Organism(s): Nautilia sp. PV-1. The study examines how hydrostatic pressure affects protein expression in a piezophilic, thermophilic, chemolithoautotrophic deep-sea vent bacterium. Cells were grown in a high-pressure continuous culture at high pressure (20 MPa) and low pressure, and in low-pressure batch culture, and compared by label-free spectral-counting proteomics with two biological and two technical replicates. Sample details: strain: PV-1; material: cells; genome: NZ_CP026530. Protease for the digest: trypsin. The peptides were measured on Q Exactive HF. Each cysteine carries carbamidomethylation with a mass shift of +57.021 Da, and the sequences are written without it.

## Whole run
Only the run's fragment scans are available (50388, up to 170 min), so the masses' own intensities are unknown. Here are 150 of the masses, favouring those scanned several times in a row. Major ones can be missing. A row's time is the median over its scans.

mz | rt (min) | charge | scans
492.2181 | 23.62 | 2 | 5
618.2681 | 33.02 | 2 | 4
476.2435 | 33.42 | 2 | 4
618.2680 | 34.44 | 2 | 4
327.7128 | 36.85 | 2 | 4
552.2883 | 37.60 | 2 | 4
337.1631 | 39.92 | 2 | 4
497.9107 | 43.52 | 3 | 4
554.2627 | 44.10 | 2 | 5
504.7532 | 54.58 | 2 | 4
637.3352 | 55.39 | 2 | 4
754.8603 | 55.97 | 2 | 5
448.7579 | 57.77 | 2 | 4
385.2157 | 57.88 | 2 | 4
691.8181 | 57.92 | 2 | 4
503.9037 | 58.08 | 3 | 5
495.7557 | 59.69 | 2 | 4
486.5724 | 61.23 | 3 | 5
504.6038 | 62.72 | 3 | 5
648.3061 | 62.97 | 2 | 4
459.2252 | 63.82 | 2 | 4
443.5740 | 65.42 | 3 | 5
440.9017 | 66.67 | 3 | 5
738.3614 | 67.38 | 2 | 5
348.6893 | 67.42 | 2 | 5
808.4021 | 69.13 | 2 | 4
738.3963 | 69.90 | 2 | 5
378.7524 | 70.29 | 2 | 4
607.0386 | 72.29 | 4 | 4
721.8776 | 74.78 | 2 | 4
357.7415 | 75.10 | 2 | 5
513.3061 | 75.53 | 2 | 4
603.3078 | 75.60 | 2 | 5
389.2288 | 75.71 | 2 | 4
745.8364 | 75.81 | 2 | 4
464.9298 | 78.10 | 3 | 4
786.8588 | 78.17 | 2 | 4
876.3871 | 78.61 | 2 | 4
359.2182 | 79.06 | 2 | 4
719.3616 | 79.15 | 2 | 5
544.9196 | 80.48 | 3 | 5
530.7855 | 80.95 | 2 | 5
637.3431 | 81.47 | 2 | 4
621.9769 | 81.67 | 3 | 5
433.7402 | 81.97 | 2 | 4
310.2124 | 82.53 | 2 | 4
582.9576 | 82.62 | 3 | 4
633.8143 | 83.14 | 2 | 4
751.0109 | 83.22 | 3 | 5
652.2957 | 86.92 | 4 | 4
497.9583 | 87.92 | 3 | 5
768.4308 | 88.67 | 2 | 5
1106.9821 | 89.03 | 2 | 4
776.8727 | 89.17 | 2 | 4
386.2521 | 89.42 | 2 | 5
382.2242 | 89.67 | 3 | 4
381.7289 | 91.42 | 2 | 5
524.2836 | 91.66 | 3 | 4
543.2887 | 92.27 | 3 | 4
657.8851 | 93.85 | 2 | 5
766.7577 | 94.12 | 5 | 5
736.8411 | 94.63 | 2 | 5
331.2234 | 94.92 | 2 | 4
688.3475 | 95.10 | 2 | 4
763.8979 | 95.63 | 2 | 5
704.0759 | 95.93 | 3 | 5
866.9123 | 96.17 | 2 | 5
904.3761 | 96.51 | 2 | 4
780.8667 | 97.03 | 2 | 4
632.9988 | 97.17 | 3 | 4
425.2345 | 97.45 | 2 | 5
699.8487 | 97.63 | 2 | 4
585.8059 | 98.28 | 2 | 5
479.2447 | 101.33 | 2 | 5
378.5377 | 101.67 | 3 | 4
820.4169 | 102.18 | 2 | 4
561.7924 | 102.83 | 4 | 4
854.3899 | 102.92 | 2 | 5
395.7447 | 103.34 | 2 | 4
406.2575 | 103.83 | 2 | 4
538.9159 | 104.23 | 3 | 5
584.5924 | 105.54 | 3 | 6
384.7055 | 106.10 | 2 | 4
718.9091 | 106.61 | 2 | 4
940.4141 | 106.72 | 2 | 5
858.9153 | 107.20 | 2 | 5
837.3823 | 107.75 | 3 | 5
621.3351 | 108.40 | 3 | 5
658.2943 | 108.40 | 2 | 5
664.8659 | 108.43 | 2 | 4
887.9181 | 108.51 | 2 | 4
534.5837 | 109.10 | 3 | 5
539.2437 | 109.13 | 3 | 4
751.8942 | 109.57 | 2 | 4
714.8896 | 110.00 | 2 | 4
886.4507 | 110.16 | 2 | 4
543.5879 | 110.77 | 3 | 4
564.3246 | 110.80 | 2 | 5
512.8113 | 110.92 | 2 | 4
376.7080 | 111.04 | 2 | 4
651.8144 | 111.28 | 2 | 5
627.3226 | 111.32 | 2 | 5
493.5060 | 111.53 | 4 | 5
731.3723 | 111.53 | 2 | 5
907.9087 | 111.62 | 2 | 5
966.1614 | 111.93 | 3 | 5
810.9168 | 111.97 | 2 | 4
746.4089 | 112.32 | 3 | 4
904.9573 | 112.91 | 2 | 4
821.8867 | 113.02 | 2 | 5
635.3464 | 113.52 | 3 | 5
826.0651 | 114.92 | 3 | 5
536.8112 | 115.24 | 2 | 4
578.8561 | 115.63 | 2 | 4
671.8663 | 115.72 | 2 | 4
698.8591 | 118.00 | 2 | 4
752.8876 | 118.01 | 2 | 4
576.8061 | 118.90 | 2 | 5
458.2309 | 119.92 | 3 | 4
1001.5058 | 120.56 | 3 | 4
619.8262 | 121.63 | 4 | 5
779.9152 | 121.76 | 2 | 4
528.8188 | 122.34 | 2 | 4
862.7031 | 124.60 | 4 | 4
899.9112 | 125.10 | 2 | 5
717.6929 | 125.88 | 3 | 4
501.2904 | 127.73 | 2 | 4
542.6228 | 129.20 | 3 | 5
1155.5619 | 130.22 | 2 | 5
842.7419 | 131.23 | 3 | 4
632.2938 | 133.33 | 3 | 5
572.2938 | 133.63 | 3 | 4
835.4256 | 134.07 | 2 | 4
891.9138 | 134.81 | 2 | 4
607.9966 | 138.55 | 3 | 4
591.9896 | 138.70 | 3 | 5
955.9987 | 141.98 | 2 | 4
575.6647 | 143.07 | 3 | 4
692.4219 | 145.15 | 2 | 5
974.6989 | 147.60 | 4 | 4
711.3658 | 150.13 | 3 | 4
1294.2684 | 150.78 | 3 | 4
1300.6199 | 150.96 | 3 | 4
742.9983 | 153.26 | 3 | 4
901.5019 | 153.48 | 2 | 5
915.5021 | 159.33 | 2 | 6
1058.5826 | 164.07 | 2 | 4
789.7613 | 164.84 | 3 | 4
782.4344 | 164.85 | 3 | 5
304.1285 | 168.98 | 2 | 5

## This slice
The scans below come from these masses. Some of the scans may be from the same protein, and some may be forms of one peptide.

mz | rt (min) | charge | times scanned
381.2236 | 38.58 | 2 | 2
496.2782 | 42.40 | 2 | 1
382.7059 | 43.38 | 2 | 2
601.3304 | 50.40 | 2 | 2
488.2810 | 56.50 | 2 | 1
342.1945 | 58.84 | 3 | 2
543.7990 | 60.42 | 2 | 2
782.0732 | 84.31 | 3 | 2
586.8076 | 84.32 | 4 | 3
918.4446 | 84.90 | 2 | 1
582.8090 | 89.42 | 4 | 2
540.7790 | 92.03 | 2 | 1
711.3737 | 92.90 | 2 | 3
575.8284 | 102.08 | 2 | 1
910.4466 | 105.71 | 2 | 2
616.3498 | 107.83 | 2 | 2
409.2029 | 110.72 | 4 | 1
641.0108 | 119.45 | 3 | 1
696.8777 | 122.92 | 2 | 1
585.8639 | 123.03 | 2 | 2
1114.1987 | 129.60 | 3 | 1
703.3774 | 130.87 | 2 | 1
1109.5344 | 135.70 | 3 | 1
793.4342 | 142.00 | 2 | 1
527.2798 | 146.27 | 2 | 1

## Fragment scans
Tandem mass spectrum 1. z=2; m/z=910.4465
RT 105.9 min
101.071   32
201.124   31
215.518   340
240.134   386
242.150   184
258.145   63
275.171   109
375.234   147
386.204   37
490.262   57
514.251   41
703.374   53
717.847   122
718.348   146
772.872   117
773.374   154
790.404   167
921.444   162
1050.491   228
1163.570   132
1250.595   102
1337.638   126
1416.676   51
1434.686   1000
Matched peaks: 375.234 [y3+], 490.262 [y4+], 703.374 [y6+], 790.404 [y7+], 921.444 [y8+], 1050.491 [y9+], 1163.570 [y10+], 1250.595 [y11+], 1337.638 [y12+], 1434.686 [y13+], 717.847 [y13++], 258.145 [b3+], 386.204 [b4+], 773.374 [y7-NH3+], 1416.676 [y13-H2O+], 772.872 [y14-H2O++], 240.134 [b3-H2O+], 201.124 [int. SI], 242.150 [int. IQ], 514.251 [int. PSSLE], 101.071 [Imm-Q], 718.348 [y13++ iso1]
Matches:
  GSIQPSSLEMSNVDLSR | secure
From: Flagellar hook protein FlgE (flgE, B9L651, Nautilia profundicola)

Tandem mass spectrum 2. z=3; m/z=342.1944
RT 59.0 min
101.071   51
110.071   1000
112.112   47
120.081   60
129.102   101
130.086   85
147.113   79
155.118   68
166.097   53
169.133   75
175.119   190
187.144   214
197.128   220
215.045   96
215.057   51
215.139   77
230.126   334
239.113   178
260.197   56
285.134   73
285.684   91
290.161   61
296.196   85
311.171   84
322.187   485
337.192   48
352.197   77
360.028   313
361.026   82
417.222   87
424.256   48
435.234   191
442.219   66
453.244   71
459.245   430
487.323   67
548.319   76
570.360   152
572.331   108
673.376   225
Matched peaks: 175.119 [y1+], 322.187 [y2+], 459.245 [y3+], 230.126 [y3++], 572.331 [y4+], 673.376 [y5+], 337.192 [y5++], 239.113 [b2+], 352.197 [b3+], 453.244 [b4+], 442.219 [y3-NH3+], 435.234 [b4-H2O+], 548.319 [b5-H2O+], 187.144 [int. TL-CO], 197.128 [int. TL-H2O], 215.139 [int. TL], 285.134 [int. HF], 110.071 [Imm-H], 120.081 [Imm-F]
Matches:
  HTLTLHFR | secure
From: Flagellar hook protein FlgE (flgE, B9L651, Nautilia profundicola)

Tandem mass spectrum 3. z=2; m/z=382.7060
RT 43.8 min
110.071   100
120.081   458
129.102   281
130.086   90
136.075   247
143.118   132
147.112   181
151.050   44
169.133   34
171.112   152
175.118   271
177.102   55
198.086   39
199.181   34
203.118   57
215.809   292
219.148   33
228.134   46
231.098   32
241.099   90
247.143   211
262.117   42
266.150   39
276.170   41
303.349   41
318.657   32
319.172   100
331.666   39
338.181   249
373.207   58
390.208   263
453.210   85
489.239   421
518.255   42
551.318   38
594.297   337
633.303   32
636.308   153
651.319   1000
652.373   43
Matched peaks: 175.118 [y1+], 319.172 [y3+], 390.208 [y4+], 594.297 [y6+], 651.319 [y7+], 171.112 [b2+], 228.134 [b3+], 633.303 [y7-H2O+], 143.118 [a2+], 262.117 [int. GGF], 120.081 [Imm-F]
Matches:
  LGGFAGSR | probable
From: Uncharacterized protein (NAMH_1381, B9L5Y6, Nautilia profundicola)

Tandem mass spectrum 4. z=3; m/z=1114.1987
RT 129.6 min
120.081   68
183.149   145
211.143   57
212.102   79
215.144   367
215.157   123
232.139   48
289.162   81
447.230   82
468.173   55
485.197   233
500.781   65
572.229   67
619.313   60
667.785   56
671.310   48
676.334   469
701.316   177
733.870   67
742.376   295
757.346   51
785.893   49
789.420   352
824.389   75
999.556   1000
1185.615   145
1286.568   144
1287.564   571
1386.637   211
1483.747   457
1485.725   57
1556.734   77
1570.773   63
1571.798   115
Matched peaks: 232.139 [y2+], 289.162 [y3+], 447.230 [y5+], 619.313 [y7+], 676.334 [y8+], 789.420 [y9+], 999.556 [y11+], 1185.615 [y13+], 1483.747 [y16+], 742.376 [y16++], 1570.773 [y17+], 785.893 [y17++], 733.870 [y16-NH3++], 757.346 [b7-NH3+], 183.149 [int. PI-CO], 211.143 [int. PI], 212.102 [int. PN], 485.197 [int. PNSGE], 120.081 [Imm-F]
Matches:
  FVNNEGLM(ox)SEGGTLFSASPNSGEPIIGTAGTGGR | probable
From: Flagellar hook protein FlgE (flgE, B9L651, Nautilia profundicola)

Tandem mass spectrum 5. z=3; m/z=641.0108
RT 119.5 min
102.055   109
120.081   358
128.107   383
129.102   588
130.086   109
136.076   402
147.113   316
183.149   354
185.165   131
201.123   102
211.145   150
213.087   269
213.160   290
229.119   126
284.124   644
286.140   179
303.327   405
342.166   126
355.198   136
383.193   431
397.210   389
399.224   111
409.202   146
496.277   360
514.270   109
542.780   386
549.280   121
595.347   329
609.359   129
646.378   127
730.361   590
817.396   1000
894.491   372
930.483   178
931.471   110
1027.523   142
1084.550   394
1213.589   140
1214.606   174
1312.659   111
Matched peaks: 147.113 [y1+], 730.361 [y7+], 817.396 [y8+], 409.202 [y8++], 930.483 [y9+], 1027.523 [y10+], 514.270 [y10++], 1084.550 [y11+], 542.780 [y11++], 1213.589 [y12+], 1312.659 [y13+], 211.145 [b2+], 397.210 [b4+], 496.277 [b5+], 609.359 [b6+], 894.491 [b9+], 129.102 [y1-H2O+], 130.086 [y1-NH3+], 183.149 [a2+], 185.165 [int. VI-CO], 201.123 [int. LS], 213.087 [int. PD], 213.160 [int. VI], 229.119 [int. VE], 284.124 [int. PDA], 286.140 [int. DAV], 355.198 [int. GPLS], 383.193 [int. PDAV], 399.224 [int. DAVI], 549.280 [int. PLSGGH], 595.347 [int. PDAVIV], 102.055 [Imm-E], 120.081 [Imm-F]
Matches:
  IPDAVIVEGPLSGGHQGFK | secure
From: 2-nitropropane dioxygenase, NPD (NAMH_0510, B9L8H0, Nautilia profundicola)

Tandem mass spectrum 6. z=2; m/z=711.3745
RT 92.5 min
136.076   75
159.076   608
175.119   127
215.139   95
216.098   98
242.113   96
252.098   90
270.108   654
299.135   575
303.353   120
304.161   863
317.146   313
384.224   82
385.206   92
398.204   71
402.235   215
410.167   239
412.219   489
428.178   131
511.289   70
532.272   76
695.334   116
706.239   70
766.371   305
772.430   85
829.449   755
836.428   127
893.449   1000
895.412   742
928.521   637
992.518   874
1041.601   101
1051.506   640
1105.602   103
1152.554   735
Matched peaks: 175.119 [y1+], 836.428 [y8+], 893.449 [y9+], 992.518 [y10+], 1105.602 [y11+], 216.098 [b3+], 317.146 [b4+], 772.430 [y8-CH4SO+], 829.449 [y9-CH4SO+], 928.521 [y10-CH4SO+], 1041.601 [y11-CH4SO+], 299.135 [b4-H2O+], 412.219 [b5-H2O+], 511.289 [b6-H2O+]
Matches:
  SGATIVGGM(ox)LSGLSR | probable
From: Undecaprenyl-diphosphatase (uppP, B9L7I2, Nautilia profundicola)

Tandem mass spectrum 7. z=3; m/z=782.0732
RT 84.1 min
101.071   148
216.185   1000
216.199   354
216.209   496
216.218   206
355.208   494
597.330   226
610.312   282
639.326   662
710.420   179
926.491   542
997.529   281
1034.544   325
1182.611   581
Matched peaks: 355.208 [y3+], 597.330 [y5+], 710.420 [y6+], 926.491 [y8+], 997.529 [y9+], 1182.611 [y11+], 639.326 [b5+], 1034.544 [b10+], 610.312 [b12++], 101.071 [Imm-Q]
Matches:
  IM(ox)IHQPLGGAQGQATDIEIHAK | probable
From: ATP-dependent Clp protease proteolytic subunit (clpP, B9L6X3, Nautilia profundicola)

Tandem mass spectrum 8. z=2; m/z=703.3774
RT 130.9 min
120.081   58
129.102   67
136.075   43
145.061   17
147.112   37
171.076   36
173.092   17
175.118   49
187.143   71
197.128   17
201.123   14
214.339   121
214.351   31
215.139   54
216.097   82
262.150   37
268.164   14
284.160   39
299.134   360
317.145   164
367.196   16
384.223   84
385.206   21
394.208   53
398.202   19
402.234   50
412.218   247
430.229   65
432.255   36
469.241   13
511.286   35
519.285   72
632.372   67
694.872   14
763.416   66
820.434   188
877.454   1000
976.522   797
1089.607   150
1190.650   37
Against scan 6, the neutral mass is about 15.99 Da lighter. The peaks in common include that scan's b3+, b4+ and y1+. Moved by the same mass: that scan's y8+ to 820.434, y9+ to 877.454, y10+ to 976.522, y11+ to 1089.607.
Matched peaks: 175.118 [y1+], 262.150 [y2+], 432.255 [y4+], 519.285 [y5+], 632.372 [y6+], 763.416 [y7+], 820.434 [y8+], 877.454 [y9+], 976.522 [y10+], 1089.607 [y11+], 1190.650 [y12+], 145.061 [b2+], 216.097 [b3+], 317.145 [b4+], 430.229 [b5+], 299.134 [b4-H2O+], 412.218 [b5-H2O+], 511.286 [b6-H2O+], 402.234 [a5+], 173.092 [int. AT], 187.143 [int. TI-CO], 197.128 [int. TI-H2O], 201.123 [int. LS], 215.139 [int. TI]
Matches:
  SGATIVGGMLSGLSR | secure
From: Undecaprenyl-diphosphatase (uppP, B9L7I2, Nautilia profundicola)

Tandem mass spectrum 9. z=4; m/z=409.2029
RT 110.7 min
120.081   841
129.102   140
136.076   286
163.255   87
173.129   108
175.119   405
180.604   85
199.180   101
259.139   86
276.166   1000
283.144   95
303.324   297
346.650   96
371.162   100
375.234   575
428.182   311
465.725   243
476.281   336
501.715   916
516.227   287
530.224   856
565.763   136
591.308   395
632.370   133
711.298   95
Matched peaks: none made
Matches: none found

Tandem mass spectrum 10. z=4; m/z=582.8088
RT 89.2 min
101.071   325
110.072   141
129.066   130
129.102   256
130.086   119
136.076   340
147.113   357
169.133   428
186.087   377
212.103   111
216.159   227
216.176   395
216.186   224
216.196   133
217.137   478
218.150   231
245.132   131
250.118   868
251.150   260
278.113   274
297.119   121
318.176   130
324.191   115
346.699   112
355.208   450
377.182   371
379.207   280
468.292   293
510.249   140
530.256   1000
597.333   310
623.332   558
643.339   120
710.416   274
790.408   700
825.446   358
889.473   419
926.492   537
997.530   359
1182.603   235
Against scan 7, this peptide measures about 15.99 Da lighter. Shared peaks include that scan's y3+, y5+, y6+, y8+, y9+ and y11+. Moved by the same mass: scan 7's b5+ to 623.332.
Matched peaks: 147.113 [y1+], 218.150 [y2+], 355.208 [y3+], 468.292 [y4+], 597.333 [y5+], 710.416 [y6+], 825.446 [y7+], 926.492 [y8+], 997.530 [y9+], 1182.603 [y11+], 245.132 [b2+], 623.332 [b5+], 129.102 [y1-H2O+], 130.086 [y1-NH3+], 217.137 [a2+], 186.087 [int. GGA], 379.207 [int. IHQ], 510.249 [int. MIHQ], 101.071 [Imm-Q], 110.072 [Imm-H]
Matches:
  IMIHQPLGGAQGQATDIEIHAK | secure
From: ATP-dependent Clp protease proteolytic subunit (clpP, B9L6X3, Nautilia profundicola)

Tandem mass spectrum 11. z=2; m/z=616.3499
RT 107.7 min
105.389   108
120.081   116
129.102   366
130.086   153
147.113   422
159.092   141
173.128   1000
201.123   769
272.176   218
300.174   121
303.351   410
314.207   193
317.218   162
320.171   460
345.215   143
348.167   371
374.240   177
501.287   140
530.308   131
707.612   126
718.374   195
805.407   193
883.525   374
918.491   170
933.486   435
Matched peaks: 147.113 [y1+], 345.215 [y3+], 718.374 [y6+], 805.407 [y7+], 918.491 [y8+], 201.123 [b2+], 314.207 [b3+], 129.102 [y1-H2O+], 130.086 [y1-NH3+], 173.128 [a2+], 120.081 [Imm-F]
Matches:
  TVIISPEFPTK | secure
From: Zinc ABC transporter, zinc-binding protein (NAMH_1771, B9L6Z9, Nautilia profundicola)

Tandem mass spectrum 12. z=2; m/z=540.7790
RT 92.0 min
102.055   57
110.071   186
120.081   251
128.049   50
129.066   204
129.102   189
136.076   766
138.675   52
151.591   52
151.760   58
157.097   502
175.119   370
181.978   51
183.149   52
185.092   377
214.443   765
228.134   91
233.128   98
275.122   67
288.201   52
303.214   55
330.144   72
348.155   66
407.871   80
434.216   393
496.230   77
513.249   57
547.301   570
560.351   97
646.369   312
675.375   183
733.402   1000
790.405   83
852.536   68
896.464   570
Matched peaks: 175.119 [y1+], 434.216 [y4+], 547.301 [y5+], 646.369 [y6+], 733.402 [y7+], 896.464 [y8+], 185.092 [b2+], 348.155 [b3+], 330.144 [b3-H2O+], 157.097 [a2+], 129.066 [int. GA], 136.076 [Imm-Y]
Matches:
  SPYSVIGAMR | secure
From: EchB (NAMH_0631, B9L8T9, Nautilia profundicola)

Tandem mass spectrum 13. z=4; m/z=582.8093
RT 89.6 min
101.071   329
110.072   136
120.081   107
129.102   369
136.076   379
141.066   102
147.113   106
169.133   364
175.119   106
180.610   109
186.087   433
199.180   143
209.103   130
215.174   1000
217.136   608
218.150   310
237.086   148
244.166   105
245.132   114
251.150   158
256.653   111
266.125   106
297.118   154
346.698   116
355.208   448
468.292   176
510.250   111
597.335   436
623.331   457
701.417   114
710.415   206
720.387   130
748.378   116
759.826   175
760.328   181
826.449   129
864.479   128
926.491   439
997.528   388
The same precursor as scan 10 and at about the same time. Shared peaks include that scan's y1+, y2+, y3+, y4+, y5+, y6+, y8+ and y9+.
Matched peaks: 147.113 [y1+], 218.150 [y2+], 355.208 [y3+], 468.292 [y4+], 597.335 [y5+], 710.415 [y6+], 926.491 [y8+], 997.528 [y9+], 748.378 [y15++], 245.132 [b2+], 623.331 [b5+], 720.387 [b6+], 129.102 [y1-H2O+], 217.136 [a2+], 186.087 [int. QG], 209.103 [int. HA], 251.150 [int. IH], 266.125 [int. HQ], 510.250 [int. MIHQ], 101.071 [Imm-Q], 110.072 [Imm-H]
Matches:
  IMIHQPLGGAQGQATDIEIHAK | secure
From: ATP-dependent Clp protease proteolytic subunit (clpP, B9L6X3, Nautilia profundicola)

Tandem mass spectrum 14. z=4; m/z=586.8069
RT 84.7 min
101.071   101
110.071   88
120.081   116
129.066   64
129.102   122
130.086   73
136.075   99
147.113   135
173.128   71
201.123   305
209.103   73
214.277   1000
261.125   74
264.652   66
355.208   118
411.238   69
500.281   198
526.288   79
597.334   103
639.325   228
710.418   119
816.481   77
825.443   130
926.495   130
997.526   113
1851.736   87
Same neutral mass as scan 7, at another charge. Shared peaks include scan 7's b5+, y3+, y5+, y6+, y8+ and y9+.
Matched peaks: 147.113 [y1+], 355.208 [y3+], 597.334 [y5+], 710.418 [y6+], 825.443 [y7+], 926.495 [y8+], 997.526 [y9+], 261.125 [b2+], 639.325 [b5+], 129.102 [y1-H2O+], 130.086 [y1-NH3+], 201.123 [y2-NH3+], 129.066 [int. GA], 209.103 [int. HA], 101.071 [Imm-Q], 110.071 [Imm-H]
Matches:
  IM(ox)IHQPLGGAQGQATDIEIHAK | probable
From: ATP-dependent Clp protease proteolytic subunit (clpP, B9L6X3, Nautilia profundicola)

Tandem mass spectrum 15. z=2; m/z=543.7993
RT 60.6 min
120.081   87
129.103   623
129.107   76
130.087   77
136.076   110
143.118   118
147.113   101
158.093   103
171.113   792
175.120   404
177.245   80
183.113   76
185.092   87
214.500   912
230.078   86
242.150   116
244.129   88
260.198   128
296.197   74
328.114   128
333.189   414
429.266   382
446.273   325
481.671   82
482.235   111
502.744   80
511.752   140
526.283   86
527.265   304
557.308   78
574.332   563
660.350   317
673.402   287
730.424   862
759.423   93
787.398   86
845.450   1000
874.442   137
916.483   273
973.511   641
Matched peaks: 175.120 [y1+], 333.189 [y3+], 446.273 [y4+], 574.332 [y5+], 673.402 [y6+], 730.424 [y7+], 845.450 [y8+], 916.483 [y9+], 973.511 [y10+], 171.113 [b2+], 242.150 [b3+], 158.093 [y1-NH3+], 557.308 [y5-NH3+], 143.118 [a2+]
Matches:
  LGADGVQLGTR | secure
From: 2-nitropropane dioxygenase, NPD (NAMH_0510, B9L8H0, Nautilia profundicola)

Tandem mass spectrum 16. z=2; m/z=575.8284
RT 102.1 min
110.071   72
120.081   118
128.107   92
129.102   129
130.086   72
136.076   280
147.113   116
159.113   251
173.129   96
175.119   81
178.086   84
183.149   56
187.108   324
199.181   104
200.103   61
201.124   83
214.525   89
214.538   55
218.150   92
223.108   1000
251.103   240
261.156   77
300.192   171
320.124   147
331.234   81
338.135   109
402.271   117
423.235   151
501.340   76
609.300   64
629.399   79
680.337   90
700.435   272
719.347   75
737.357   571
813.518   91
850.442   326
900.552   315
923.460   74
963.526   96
Matched peaks: 147.113 [y1+], 218.150 [y2+], 331.234 [y3+], 402.271 [y4+], 501.340 [y5+], 629.399 [y6+], 700.435 [y7+], 813.518 [y8+], 900.552 [y9+], 251.103 [b2+], 338.135 [b3+], 129.102 [y1-H2O+], 130.086 [y1-NH3+], 201.124 [y2-NH3+], 320.124 [b3-H2O+], 223.108 [a2+], 200.103 [int. AQ], 136.076 [Imm-Y]
Matches:
  SYSLAQVAIAK | secure
From: Flagellar hook protein FlgE (flgE, B9L651, Nautilia profundicola)
Another precursor seems to contribute: SVILGAADTFR/2 at m/z 575.32, with 175.119 [y1+], 187.108 [b2+], 300.192 [b3+], 423.235 [y3+], 609.300 [y5+], 680.337 [y6+], 737.357 [y7+], 850.442 [y8+], 963.526 [y9+]

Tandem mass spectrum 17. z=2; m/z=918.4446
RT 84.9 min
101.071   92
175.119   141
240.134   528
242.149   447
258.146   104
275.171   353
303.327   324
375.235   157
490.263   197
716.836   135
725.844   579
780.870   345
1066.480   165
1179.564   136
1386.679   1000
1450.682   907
Against scan 1, this peptide measures about 16.00 Da heavier. Shared peaks include that scan's b3+, y3+ and y4+. Shifted by that mass, divided by the ion's charge: that scan's y9+ to 1066.480, y10+ to 1179.564, y13+ to 1450.682, y13++ to 725.844.
Matched peaks: 175.119 [y1+], 375.235 [y3+], 490.263 [y4+], 1066.480 [y9+], 1179.564 [y10+], 1450.682 [y13+], 725.844 [y13++], 258.146 [b3+], 1386.679 [y13-CH4SO+], 716.836 [y13-H2O++], 780.870 [y14-H2O++], 240.134 [b3-H2O+], 242.149 [int. IQ], 101.071 [Imm-Q]
Matches:
  GSIQPSSLEM(ox)SNVDLSR | probable
From: Flagellar hook protein FlgE (flgE, B9L651, Nautilia profundicola)

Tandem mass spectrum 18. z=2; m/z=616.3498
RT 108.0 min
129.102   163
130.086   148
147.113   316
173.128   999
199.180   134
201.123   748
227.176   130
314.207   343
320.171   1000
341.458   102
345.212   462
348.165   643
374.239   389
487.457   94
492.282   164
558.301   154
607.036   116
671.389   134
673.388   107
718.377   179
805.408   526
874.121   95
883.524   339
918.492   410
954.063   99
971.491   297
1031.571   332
The same precursor as scan 11 and at about the same time. The peaks in common include scan 11's b2+, b3+, y1+, y3+, y6+, y7+ and y8+.
Matched peaks: 147.113 [y1+], 345.212 [y3+], 492.282 [y4+], 718.377 [y6+], 805.408 [y7+], 918.492 [y8+], 1031.571 [y9+], 201.123 [b2+], 314.207 [b3+], 129.102 [y1-H2O+], 130.086 [y1-NH3+], 173.128 [a2+], 199.180 [int. II-CO], 227.176 [int. II]
Matches:
  TVIISPEFPTK | secure
From: Zinc ABC transporter, zinc-binding protein (NAMH_1771, B9L6Z9, Nautilia profundicola)

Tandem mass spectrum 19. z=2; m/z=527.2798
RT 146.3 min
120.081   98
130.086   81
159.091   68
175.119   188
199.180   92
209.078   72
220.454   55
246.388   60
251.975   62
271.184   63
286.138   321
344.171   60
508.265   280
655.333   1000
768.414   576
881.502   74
Matched peaks: 175.119 [y1+], 508.265 [y3+], 655.333 [y4+], 768.414 [y5+], 881.502 [y6+], 286.138 [b3+], 344.171 [y2-NH3+], 120.081 [Imm-F], 159.091 [Imm-W]
Matches:
  GDLLFFWR | secure
From: Uncharacterized protein (NAMH_0412, B9L877, Nautilia profundicola)

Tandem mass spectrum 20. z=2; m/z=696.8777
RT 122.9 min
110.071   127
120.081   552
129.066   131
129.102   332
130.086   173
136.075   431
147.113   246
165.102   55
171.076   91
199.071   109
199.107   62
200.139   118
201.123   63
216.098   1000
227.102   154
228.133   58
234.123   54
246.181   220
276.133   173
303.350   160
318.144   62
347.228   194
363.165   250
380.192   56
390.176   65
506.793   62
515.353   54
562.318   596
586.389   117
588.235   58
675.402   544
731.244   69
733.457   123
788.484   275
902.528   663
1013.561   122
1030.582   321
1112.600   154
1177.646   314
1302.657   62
Matched peaks: 147.113 [y1+], 246.181 [y2+], 347.228 [y3+], 562.318 [y5+], 675.402 [y6+], 788.484 [y7+], 902.528 [y8+], 1030.582 [y9+], 1177.646 [y10+], 216.098 [b2+], 363.165 [b3+], 129.102 [y1-H2O+], 130.086 [y1-NH3+], 1013.561 [y9-NH3+], 506.793 [y9-H2O++], 199.071 [b2-NH3+], 588.235 [b5-NH3+], 200.139 [int. NL-CO], 201.123 [int. LS], 228.133 [int. NL], 276.133 [int. FQ], 390.176 [int. NFQ], 120.081 [Imm-F]
Matches:
  TNFQNLLSQTVK | secure
From: Flagellar hook protein FlgE (flgE, B9L651, Nautilia profundicola)

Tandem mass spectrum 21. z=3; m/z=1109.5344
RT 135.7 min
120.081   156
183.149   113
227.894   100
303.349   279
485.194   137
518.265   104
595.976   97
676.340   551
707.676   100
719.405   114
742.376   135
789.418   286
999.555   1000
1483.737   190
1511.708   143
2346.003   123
Matched peaks: 518.265 [y6+], 676.340 [y8+], 789.418 [y9+], 999.555 [y11+], 1483.737 [y16+], 742.376 [y16++], 485.194 [int. PNSGE], 120.081 [Imm-F]
Matches:
  FVNNEGLMSEGGTLFSASPNSGEPIIGTAGTGGR with an M+2 precursor | uncertain
From: Flagellar hook protein FlgE (flgE, B9L651, Nautilia profundicola), if the peptide is right

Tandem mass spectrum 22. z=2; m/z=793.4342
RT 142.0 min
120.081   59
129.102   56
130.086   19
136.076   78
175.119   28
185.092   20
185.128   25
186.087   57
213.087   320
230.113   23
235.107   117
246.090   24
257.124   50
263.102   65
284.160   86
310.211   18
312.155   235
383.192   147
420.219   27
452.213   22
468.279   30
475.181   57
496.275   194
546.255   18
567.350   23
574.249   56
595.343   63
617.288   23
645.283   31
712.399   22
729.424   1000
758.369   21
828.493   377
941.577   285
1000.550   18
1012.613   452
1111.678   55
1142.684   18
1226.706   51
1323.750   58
Matched peaks: 175.119 [y1+], 420.219 [y4+], 729.424 [y7+], 828.493 [y8+], 941.577 [y9+], 1012.613 [y10+], 1111.678 [y11+], 1226.706 [y12+], 1323.750 [y13+], 263.102 [b2+], 475.181 [b4+], 574.249 [b5+], 645.283 [b6+], 758.369 [b7+], 712.399 [y7-NH3+], 235.107 [a2+], 546.255 [a5+], 617.288 [a6+], 185.092 [int. PD-CO], 185.128 [int. AL], 213.087 [int. PD], 310.211 [int. LVP], 312.155 [int. PDV], 383.192 [int. PDVA], 496.275 [int. PDVAL], 595.343 [int. PDVALV], 120.081 [Imm-F]
Matches:
  DFPDVALVPIVSTGR | secure
From: 2-nitropropane dioxygenase, NPD (NAMH_0510, B9L8H0, Nautilia profundicola)

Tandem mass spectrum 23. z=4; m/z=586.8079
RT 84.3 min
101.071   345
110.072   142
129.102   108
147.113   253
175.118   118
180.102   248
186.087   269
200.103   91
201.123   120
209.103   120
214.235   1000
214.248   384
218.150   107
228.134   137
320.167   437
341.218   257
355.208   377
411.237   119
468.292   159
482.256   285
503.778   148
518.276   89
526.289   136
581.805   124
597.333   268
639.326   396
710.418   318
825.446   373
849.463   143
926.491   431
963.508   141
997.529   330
Same precursor as scan 14 and at about the same time. Shared peaks include scan 14's b5+, y1+, y3+, y5+, y6+, y7+, y8+ and y9+.
Matched peaks: 147.113 [y1+], 218.150 [y2+], 355.208 [y3+], 468.292 [y4+], 597.333 [y5+], 710.418 [y6+], 825.446 [y7+], 926.491 [y8+], 997.529 [y9+], 639.326 [b5+], 320.167 [b5++], 849.463 [b7+], 963.508 [b9+], 482.256 [b9++], 581.805 [b11++], 129.102 [y1-H2O+], 201.123 [y2-NH3+], 186.087 [int. QG], 200.103 [int. AQ], 209.103 [int. HA], 228.134 [int. LGG], 101.071 [Imm-Q], 110.072 [Imm-H]
Matches:
  IM(ox)IHQPLGGAQGQATDIEIHAK | secure
From: ATP-dependent Clp protease proteolytic subunit (clpP, B9L6X3, Nautilia profundicola)

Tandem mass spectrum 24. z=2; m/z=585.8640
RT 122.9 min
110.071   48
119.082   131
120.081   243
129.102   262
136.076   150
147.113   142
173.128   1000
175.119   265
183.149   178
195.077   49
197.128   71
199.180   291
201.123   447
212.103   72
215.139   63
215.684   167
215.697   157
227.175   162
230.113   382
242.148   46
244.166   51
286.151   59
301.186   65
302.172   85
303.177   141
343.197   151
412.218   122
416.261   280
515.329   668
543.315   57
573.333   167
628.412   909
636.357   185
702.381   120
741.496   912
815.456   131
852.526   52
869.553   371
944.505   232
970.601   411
Matched peaks: 175.119 [y1+], 303.177 [y2+], 416.261 [y3+], 515.329 [y4+], 628.412 [y5+], 741.496 [y6+], 869.553 [y7+], 970.601 [y8+], 201.123 [b2+], 302.172 [b3+], 543.315 [b5+], 286.151 [y2-NH3+], 852.526 [y7-NH3+], 412.218 [b4-H2O+], 173.128 [a2+], 197.128 [int. LT-H2O], 212.103 [int. TQ-H2O], 215.139 [int. LT], 230.113 [int. TQ], 242.148 [int. QL], 343.197 [int. LTQ]
Matches:
  SLTQLIVIQR | secure
From: Flagellar hook protein FlgE (flgE, B9L651, Nautilia profundicola)
Another precursor seems to contribute: ILEIEGDIIR/2 at m/z 585.84, with 227.175 [b2+], 573.333 [y5+], 702.381 [y6+], 815.456 [y7+], 944.505 [y8+]

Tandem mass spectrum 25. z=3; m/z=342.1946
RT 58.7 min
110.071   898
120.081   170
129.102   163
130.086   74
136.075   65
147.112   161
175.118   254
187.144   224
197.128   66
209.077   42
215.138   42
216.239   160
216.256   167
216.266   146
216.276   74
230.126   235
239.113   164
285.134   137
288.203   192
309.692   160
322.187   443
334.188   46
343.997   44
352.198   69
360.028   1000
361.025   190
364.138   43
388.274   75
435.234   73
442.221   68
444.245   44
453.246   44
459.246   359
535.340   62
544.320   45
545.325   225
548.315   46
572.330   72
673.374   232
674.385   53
The same precursor as scan 2 and at about the same time. The peaks in common include that scan's b3+, b4+, y1+, y2+, y3+, y3++, y4+ and y5+.
Matched peaks: 175.118 [y1+], 322.187 [y2+], 459.246 [y3+], 230.126 [y3++], 572.330 [y4+], 673.374 [y5+], 239.113 [b2+], 352.198 [b3+], 453.246 [b4+], 442.221 [y3-NH3+], 334.188 [b3-H2O+], 435.234 [b4-H2O+], 548.315 [b5-H2O+], 187.144 [int. TL-CO], 197.128 [int. TL-H2O], 215.138 [int. TL], 285.134 [int. HF], 110.071 [Imm-H], 120.081 [Imm-F]
Matches:
  HTLTLHFR | secure
From: Flagellar hook protein FlgE (flgE, B9L651, Nautilia profundicola)

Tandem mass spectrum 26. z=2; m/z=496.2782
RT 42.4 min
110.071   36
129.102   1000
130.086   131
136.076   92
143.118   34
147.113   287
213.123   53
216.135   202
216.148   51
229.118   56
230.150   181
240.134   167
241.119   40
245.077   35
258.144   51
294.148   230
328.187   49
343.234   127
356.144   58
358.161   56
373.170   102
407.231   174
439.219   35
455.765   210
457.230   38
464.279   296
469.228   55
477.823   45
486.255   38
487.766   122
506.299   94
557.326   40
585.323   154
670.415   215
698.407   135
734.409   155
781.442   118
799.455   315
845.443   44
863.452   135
Matched peaks: 147.113 [y1+], 294.148 [y2+], 407.231 [y3+], 506.299 [y4+], 734.409 [y6+], 863.452 [y7+], 258.144 [b2+], 373.170 [b3+], 486.255 [b4+], 585.323 [b5+], 698.407 [b6+], 845.443 [b7+], 129.102 [y1-H2O+], 130.086 [y1-NH3+], 343.234 [y3-CH4SO+], 799.455 [y7-CH4SO+], 240.134 [b2-H2O+], 241.119 [b2-NH3+], 356.144 [b3-NH3+], 469.228 [b4-NH3+], 781.442 [b7-CH4SO+], 230.150 [a2+], 557.326 [a5+], 670.415 [a6+], 464.279 [prec-CH4SO++], 487.766 [prec-NH3++], 229.118 [int. DI], 245.077 [int. ED], 328.187 [int. DIV], 358.161 [int. EDI], 457.230 [int. EDIV]
Matches:
  KEDIVLM(ox)K | secure
From: 2-nitropropane dioxygenase, NPD (NAMH_0510, B9L8H0, Nautilia profundicola)

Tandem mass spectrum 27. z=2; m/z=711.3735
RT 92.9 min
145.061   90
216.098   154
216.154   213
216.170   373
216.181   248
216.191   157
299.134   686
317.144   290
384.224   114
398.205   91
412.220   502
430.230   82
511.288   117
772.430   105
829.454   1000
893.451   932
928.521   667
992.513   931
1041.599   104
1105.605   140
Same precursor as scan 6 and at about the same time. Shared peaks include that scan's b3+, b4+, y9+, y10+ and y11+.
Matched peaks: 893.451 [y9+], 992.513 [y10+], 1105.605 [y11+], 145.061 [b2+], 216.098 [b3+], 317.144 [b4+], 430.230 [b5+], 772.430 [y8-CH4SO+], 829.454 [y9-CH4SO+], 928.521 [y10-CH4SO+], 1041.599 [y11-CH4SO+], 299.134 [b4-H2O+], 412.220 [b5-H2O+], 511.288 [b6-H2O+]
Matches:
  SGATIVGGM(ox)LSGLSR | probable
From: Undecaprenyl-diphosphatase (uppP, B9L7I2, Nautilia profundicola)

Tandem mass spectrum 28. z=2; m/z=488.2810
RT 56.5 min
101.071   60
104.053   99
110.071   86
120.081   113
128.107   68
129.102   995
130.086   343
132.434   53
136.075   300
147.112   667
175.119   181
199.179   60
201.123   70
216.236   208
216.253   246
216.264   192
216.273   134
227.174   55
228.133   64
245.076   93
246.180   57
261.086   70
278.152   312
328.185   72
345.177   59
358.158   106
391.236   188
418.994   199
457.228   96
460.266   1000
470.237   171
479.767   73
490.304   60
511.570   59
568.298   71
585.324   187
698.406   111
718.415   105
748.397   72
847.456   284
Compared with scan 26, this peptide measures about 15.99 Da lighter. Recurring here: scan 26's b5+, b6+ and y1+. Shifted by that mass: scan 26's y2+ to 278.152, y3+ to 391.236, y4+ to 490.304, y6+ to 718.415, y7+ to 847.456.
Matched peaks: 147.112 [y1+], 278.152 [y2+], 391.236 [y3+], 490.304 [y4+], 718.415 [y6+], 847.456 [y7+], 585.324 [b5+], 698.406 [b6+], 129.102 [y1-H2O+], 130.086 [y1-NH3+], 568.298 [b5-NH3+], 345.177 [a3+], 479.767 [prec-NH3++], 328.185 [int. DIV], 358.158 [int. EDI], 457.228 [int. EDIV], 104.053 [Imm-M]
Matches:
  KEDIVLMK | secure
From: 2-nitropropane dioxygenase, NPD (NAMH_0510, B9L8H0, Nautilia profundicola)

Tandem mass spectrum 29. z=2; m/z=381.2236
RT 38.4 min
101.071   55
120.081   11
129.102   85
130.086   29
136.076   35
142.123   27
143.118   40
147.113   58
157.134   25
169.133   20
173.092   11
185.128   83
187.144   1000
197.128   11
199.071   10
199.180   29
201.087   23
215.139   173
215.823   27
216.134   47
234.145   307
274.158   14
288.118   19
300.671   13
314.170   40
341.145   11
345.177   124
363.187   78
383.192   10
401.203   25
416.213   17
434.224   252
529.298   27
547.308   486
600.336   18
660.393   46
Matched peaks: 147.113 [y1+], 547.308 [y5+], 274.158 [y5++], 660.393 [y6+], 215.139 [b2+], 129.102 [y1-H2O+], 130.086 [y1-NH3+], 529.298 [y5-H2O+], 197.128 [b2-H2O+], 187.144 [a2+], 288.118 [int. TGE], 401.203 [int. LTGE]
Matches:
  TLTGEIK | uncertain
From: Cytochrome c551 peroxidase (NAMH_0674, B9L8X8, Nautilia profundicola), if the peptide is right

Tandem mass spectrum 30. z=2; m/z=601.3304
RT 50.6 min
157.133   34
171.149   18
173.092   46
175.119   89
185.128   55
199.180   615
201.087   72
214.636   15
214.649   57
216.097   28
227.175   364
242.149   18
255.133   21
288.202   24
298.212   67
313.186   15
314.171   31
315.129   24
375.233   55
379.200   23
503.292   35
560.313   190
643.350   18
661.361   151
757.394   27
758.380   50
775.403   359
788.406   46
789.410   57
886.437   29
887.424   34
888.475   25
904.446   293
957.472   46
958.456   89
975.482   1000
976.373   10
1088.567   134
Matched peaks: 288.202 [y2+], 375.233 [y3+], 503.292 [y4+], 560.313 [y5+], 661.361 [y6+], 775.403 [y7+], 904.446 [y8+], 975.482 [y9+], 1088.567 [y10+], 227.175 [b2+], 298.212 [b3+], 643.350 [y6-H2O+], 757.394 [y7-H2O+], 758.380 [y7-NH3+], 379.200 [y7-H2O++], 886.437 [y8-H2O+], 887.424 [y8-NH3+], 957.472 [y9-H2O+], 958.456 [y9-NH3+], 199.180 [a2+], 157.133 [int. LA-CO], 173.092 [int. AE-CO], 185.128 [int. LA], 201.087 [int. AE], 216.097 [int. NT], 314.171 [int. LAE], 315.129 [int. AEN]
Matches:
  ILAENTGQSVR(me) | uncertain
From: ATP-dependent Clp protease proteolytic subunit (clpP, B9L6X3, Nautilia profundicola), if the peptide is right

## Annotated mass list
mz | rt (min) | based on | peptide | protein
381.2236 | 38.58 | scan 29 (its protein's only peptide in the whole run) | TLTGEIK (only a guess) | Cytochrome c551 peroxidase (B9L8X8), if the peptide is right (rests on one peptide)
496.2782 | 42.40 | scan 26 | KEDIVLM(ox)K | 2-nitropropane dioxygenase, NPD (B9L8H0)
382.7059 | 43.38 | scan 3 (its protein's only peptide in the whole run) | LGGFAGSR | Uncharacterized protein (B9L5Y6) (rests on one peptide)
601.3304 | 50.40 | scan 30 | ILAENTGQSVR(me) (uncertain) | clpP, if the peptide is right
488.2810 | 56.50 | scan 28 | KEDIVLMK | 2-nitropropane dioxygenase, NPD (B9L8H0)
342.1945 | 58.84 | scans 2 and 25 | HTLTLHFR | flgE
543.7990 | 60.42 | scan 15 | LGADGVQLGTR | 2-nitropropane dioxygenase, NPD (B9L8H0)
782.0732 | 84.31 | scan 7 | IM(ox)IHQPLGGAQGQATDIEIHAK | clpP
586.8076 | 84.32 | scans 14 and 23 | IM(ox)IHQPLGGAQGQATDIEIHAK | clpP
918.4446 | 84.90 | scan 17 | GSIQPSSLEM(ox)SNVDLSR | flgE
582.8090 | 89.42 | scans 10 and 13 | IMIHQPLGGAQGQATDIEIHAK | clpP
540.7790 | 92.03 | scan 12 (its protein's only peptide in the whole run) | SPYSVIGAMR | EchB (B9L8T9) (rests on one peptide)
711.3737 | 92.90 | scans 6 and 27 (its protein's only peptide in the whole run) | SGATIVGGM(ox)LSGLSR | uppP (rests on one peptide)
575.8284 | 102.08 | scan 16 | SYSLAQVAIAK | flgE
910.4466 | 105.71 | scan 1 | GSIQPSSLEMSNVDLSR | flgE
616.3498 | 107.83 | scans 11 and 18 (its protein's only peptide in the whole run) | TVIISPEFPTK | Zinc ABC transporter, zinc-binding protein (B9L6Z9) (rests on one peptide)
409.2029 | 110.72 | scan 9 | not assigned | -
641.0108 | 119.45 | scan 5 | IPDAVIVEGPLSGGHQGFK | 2-nitropropane dioxygenase, NPD (B9L8H0)
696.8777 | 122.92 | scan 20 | TNFQNLLSQTVK | flgE
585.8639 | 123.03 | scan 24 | SLTQLIVIQR | flgE
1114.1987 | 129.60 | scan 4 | FVNNEGLM(ox)SEGGTLFSASPNSGEPIIGTAGTGGR | flgE
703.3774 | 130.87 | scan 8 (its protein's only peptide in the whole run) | SGATIVGGMLSGLSR | uppP (rests on one peptide)
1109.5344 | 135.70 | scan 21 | FVNNEGLMSEGGTLFSASPNSGEPIIGTAGTGGR with an M+2 precursor (uncertain) | flgE, if the peptide is right
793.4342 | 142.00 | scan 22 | DFPDVALVPIVSTGR | 2-nitropropane dioxygenase, NPD (B9L8H0)
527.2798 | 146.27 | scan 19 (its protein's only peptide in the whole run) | GDLLFFWR | Uncharacterized protein (B9L877) (rests on one peptide)

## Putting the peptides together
- Scans 1, 2, 4, 16, 17, 20, 24 and 25: 6 peptides of Flagellar hook protein FlgE (flgE, B9L651, Nautilia profundicola). These scans cover residues 39-50, 632-639 and 758-829 of its 853 residues. Scan 21 may belong here too.
- Scans 5, 15, 22, 26 and 28: 4 peptides of 2-nitropropane dioxygenase, NPD (NAMH_0510, B9L8H0, Nautilia profundicola). These scans cover residues 134-148, 164-182, 231-241 and 263-270 of its 361 residues.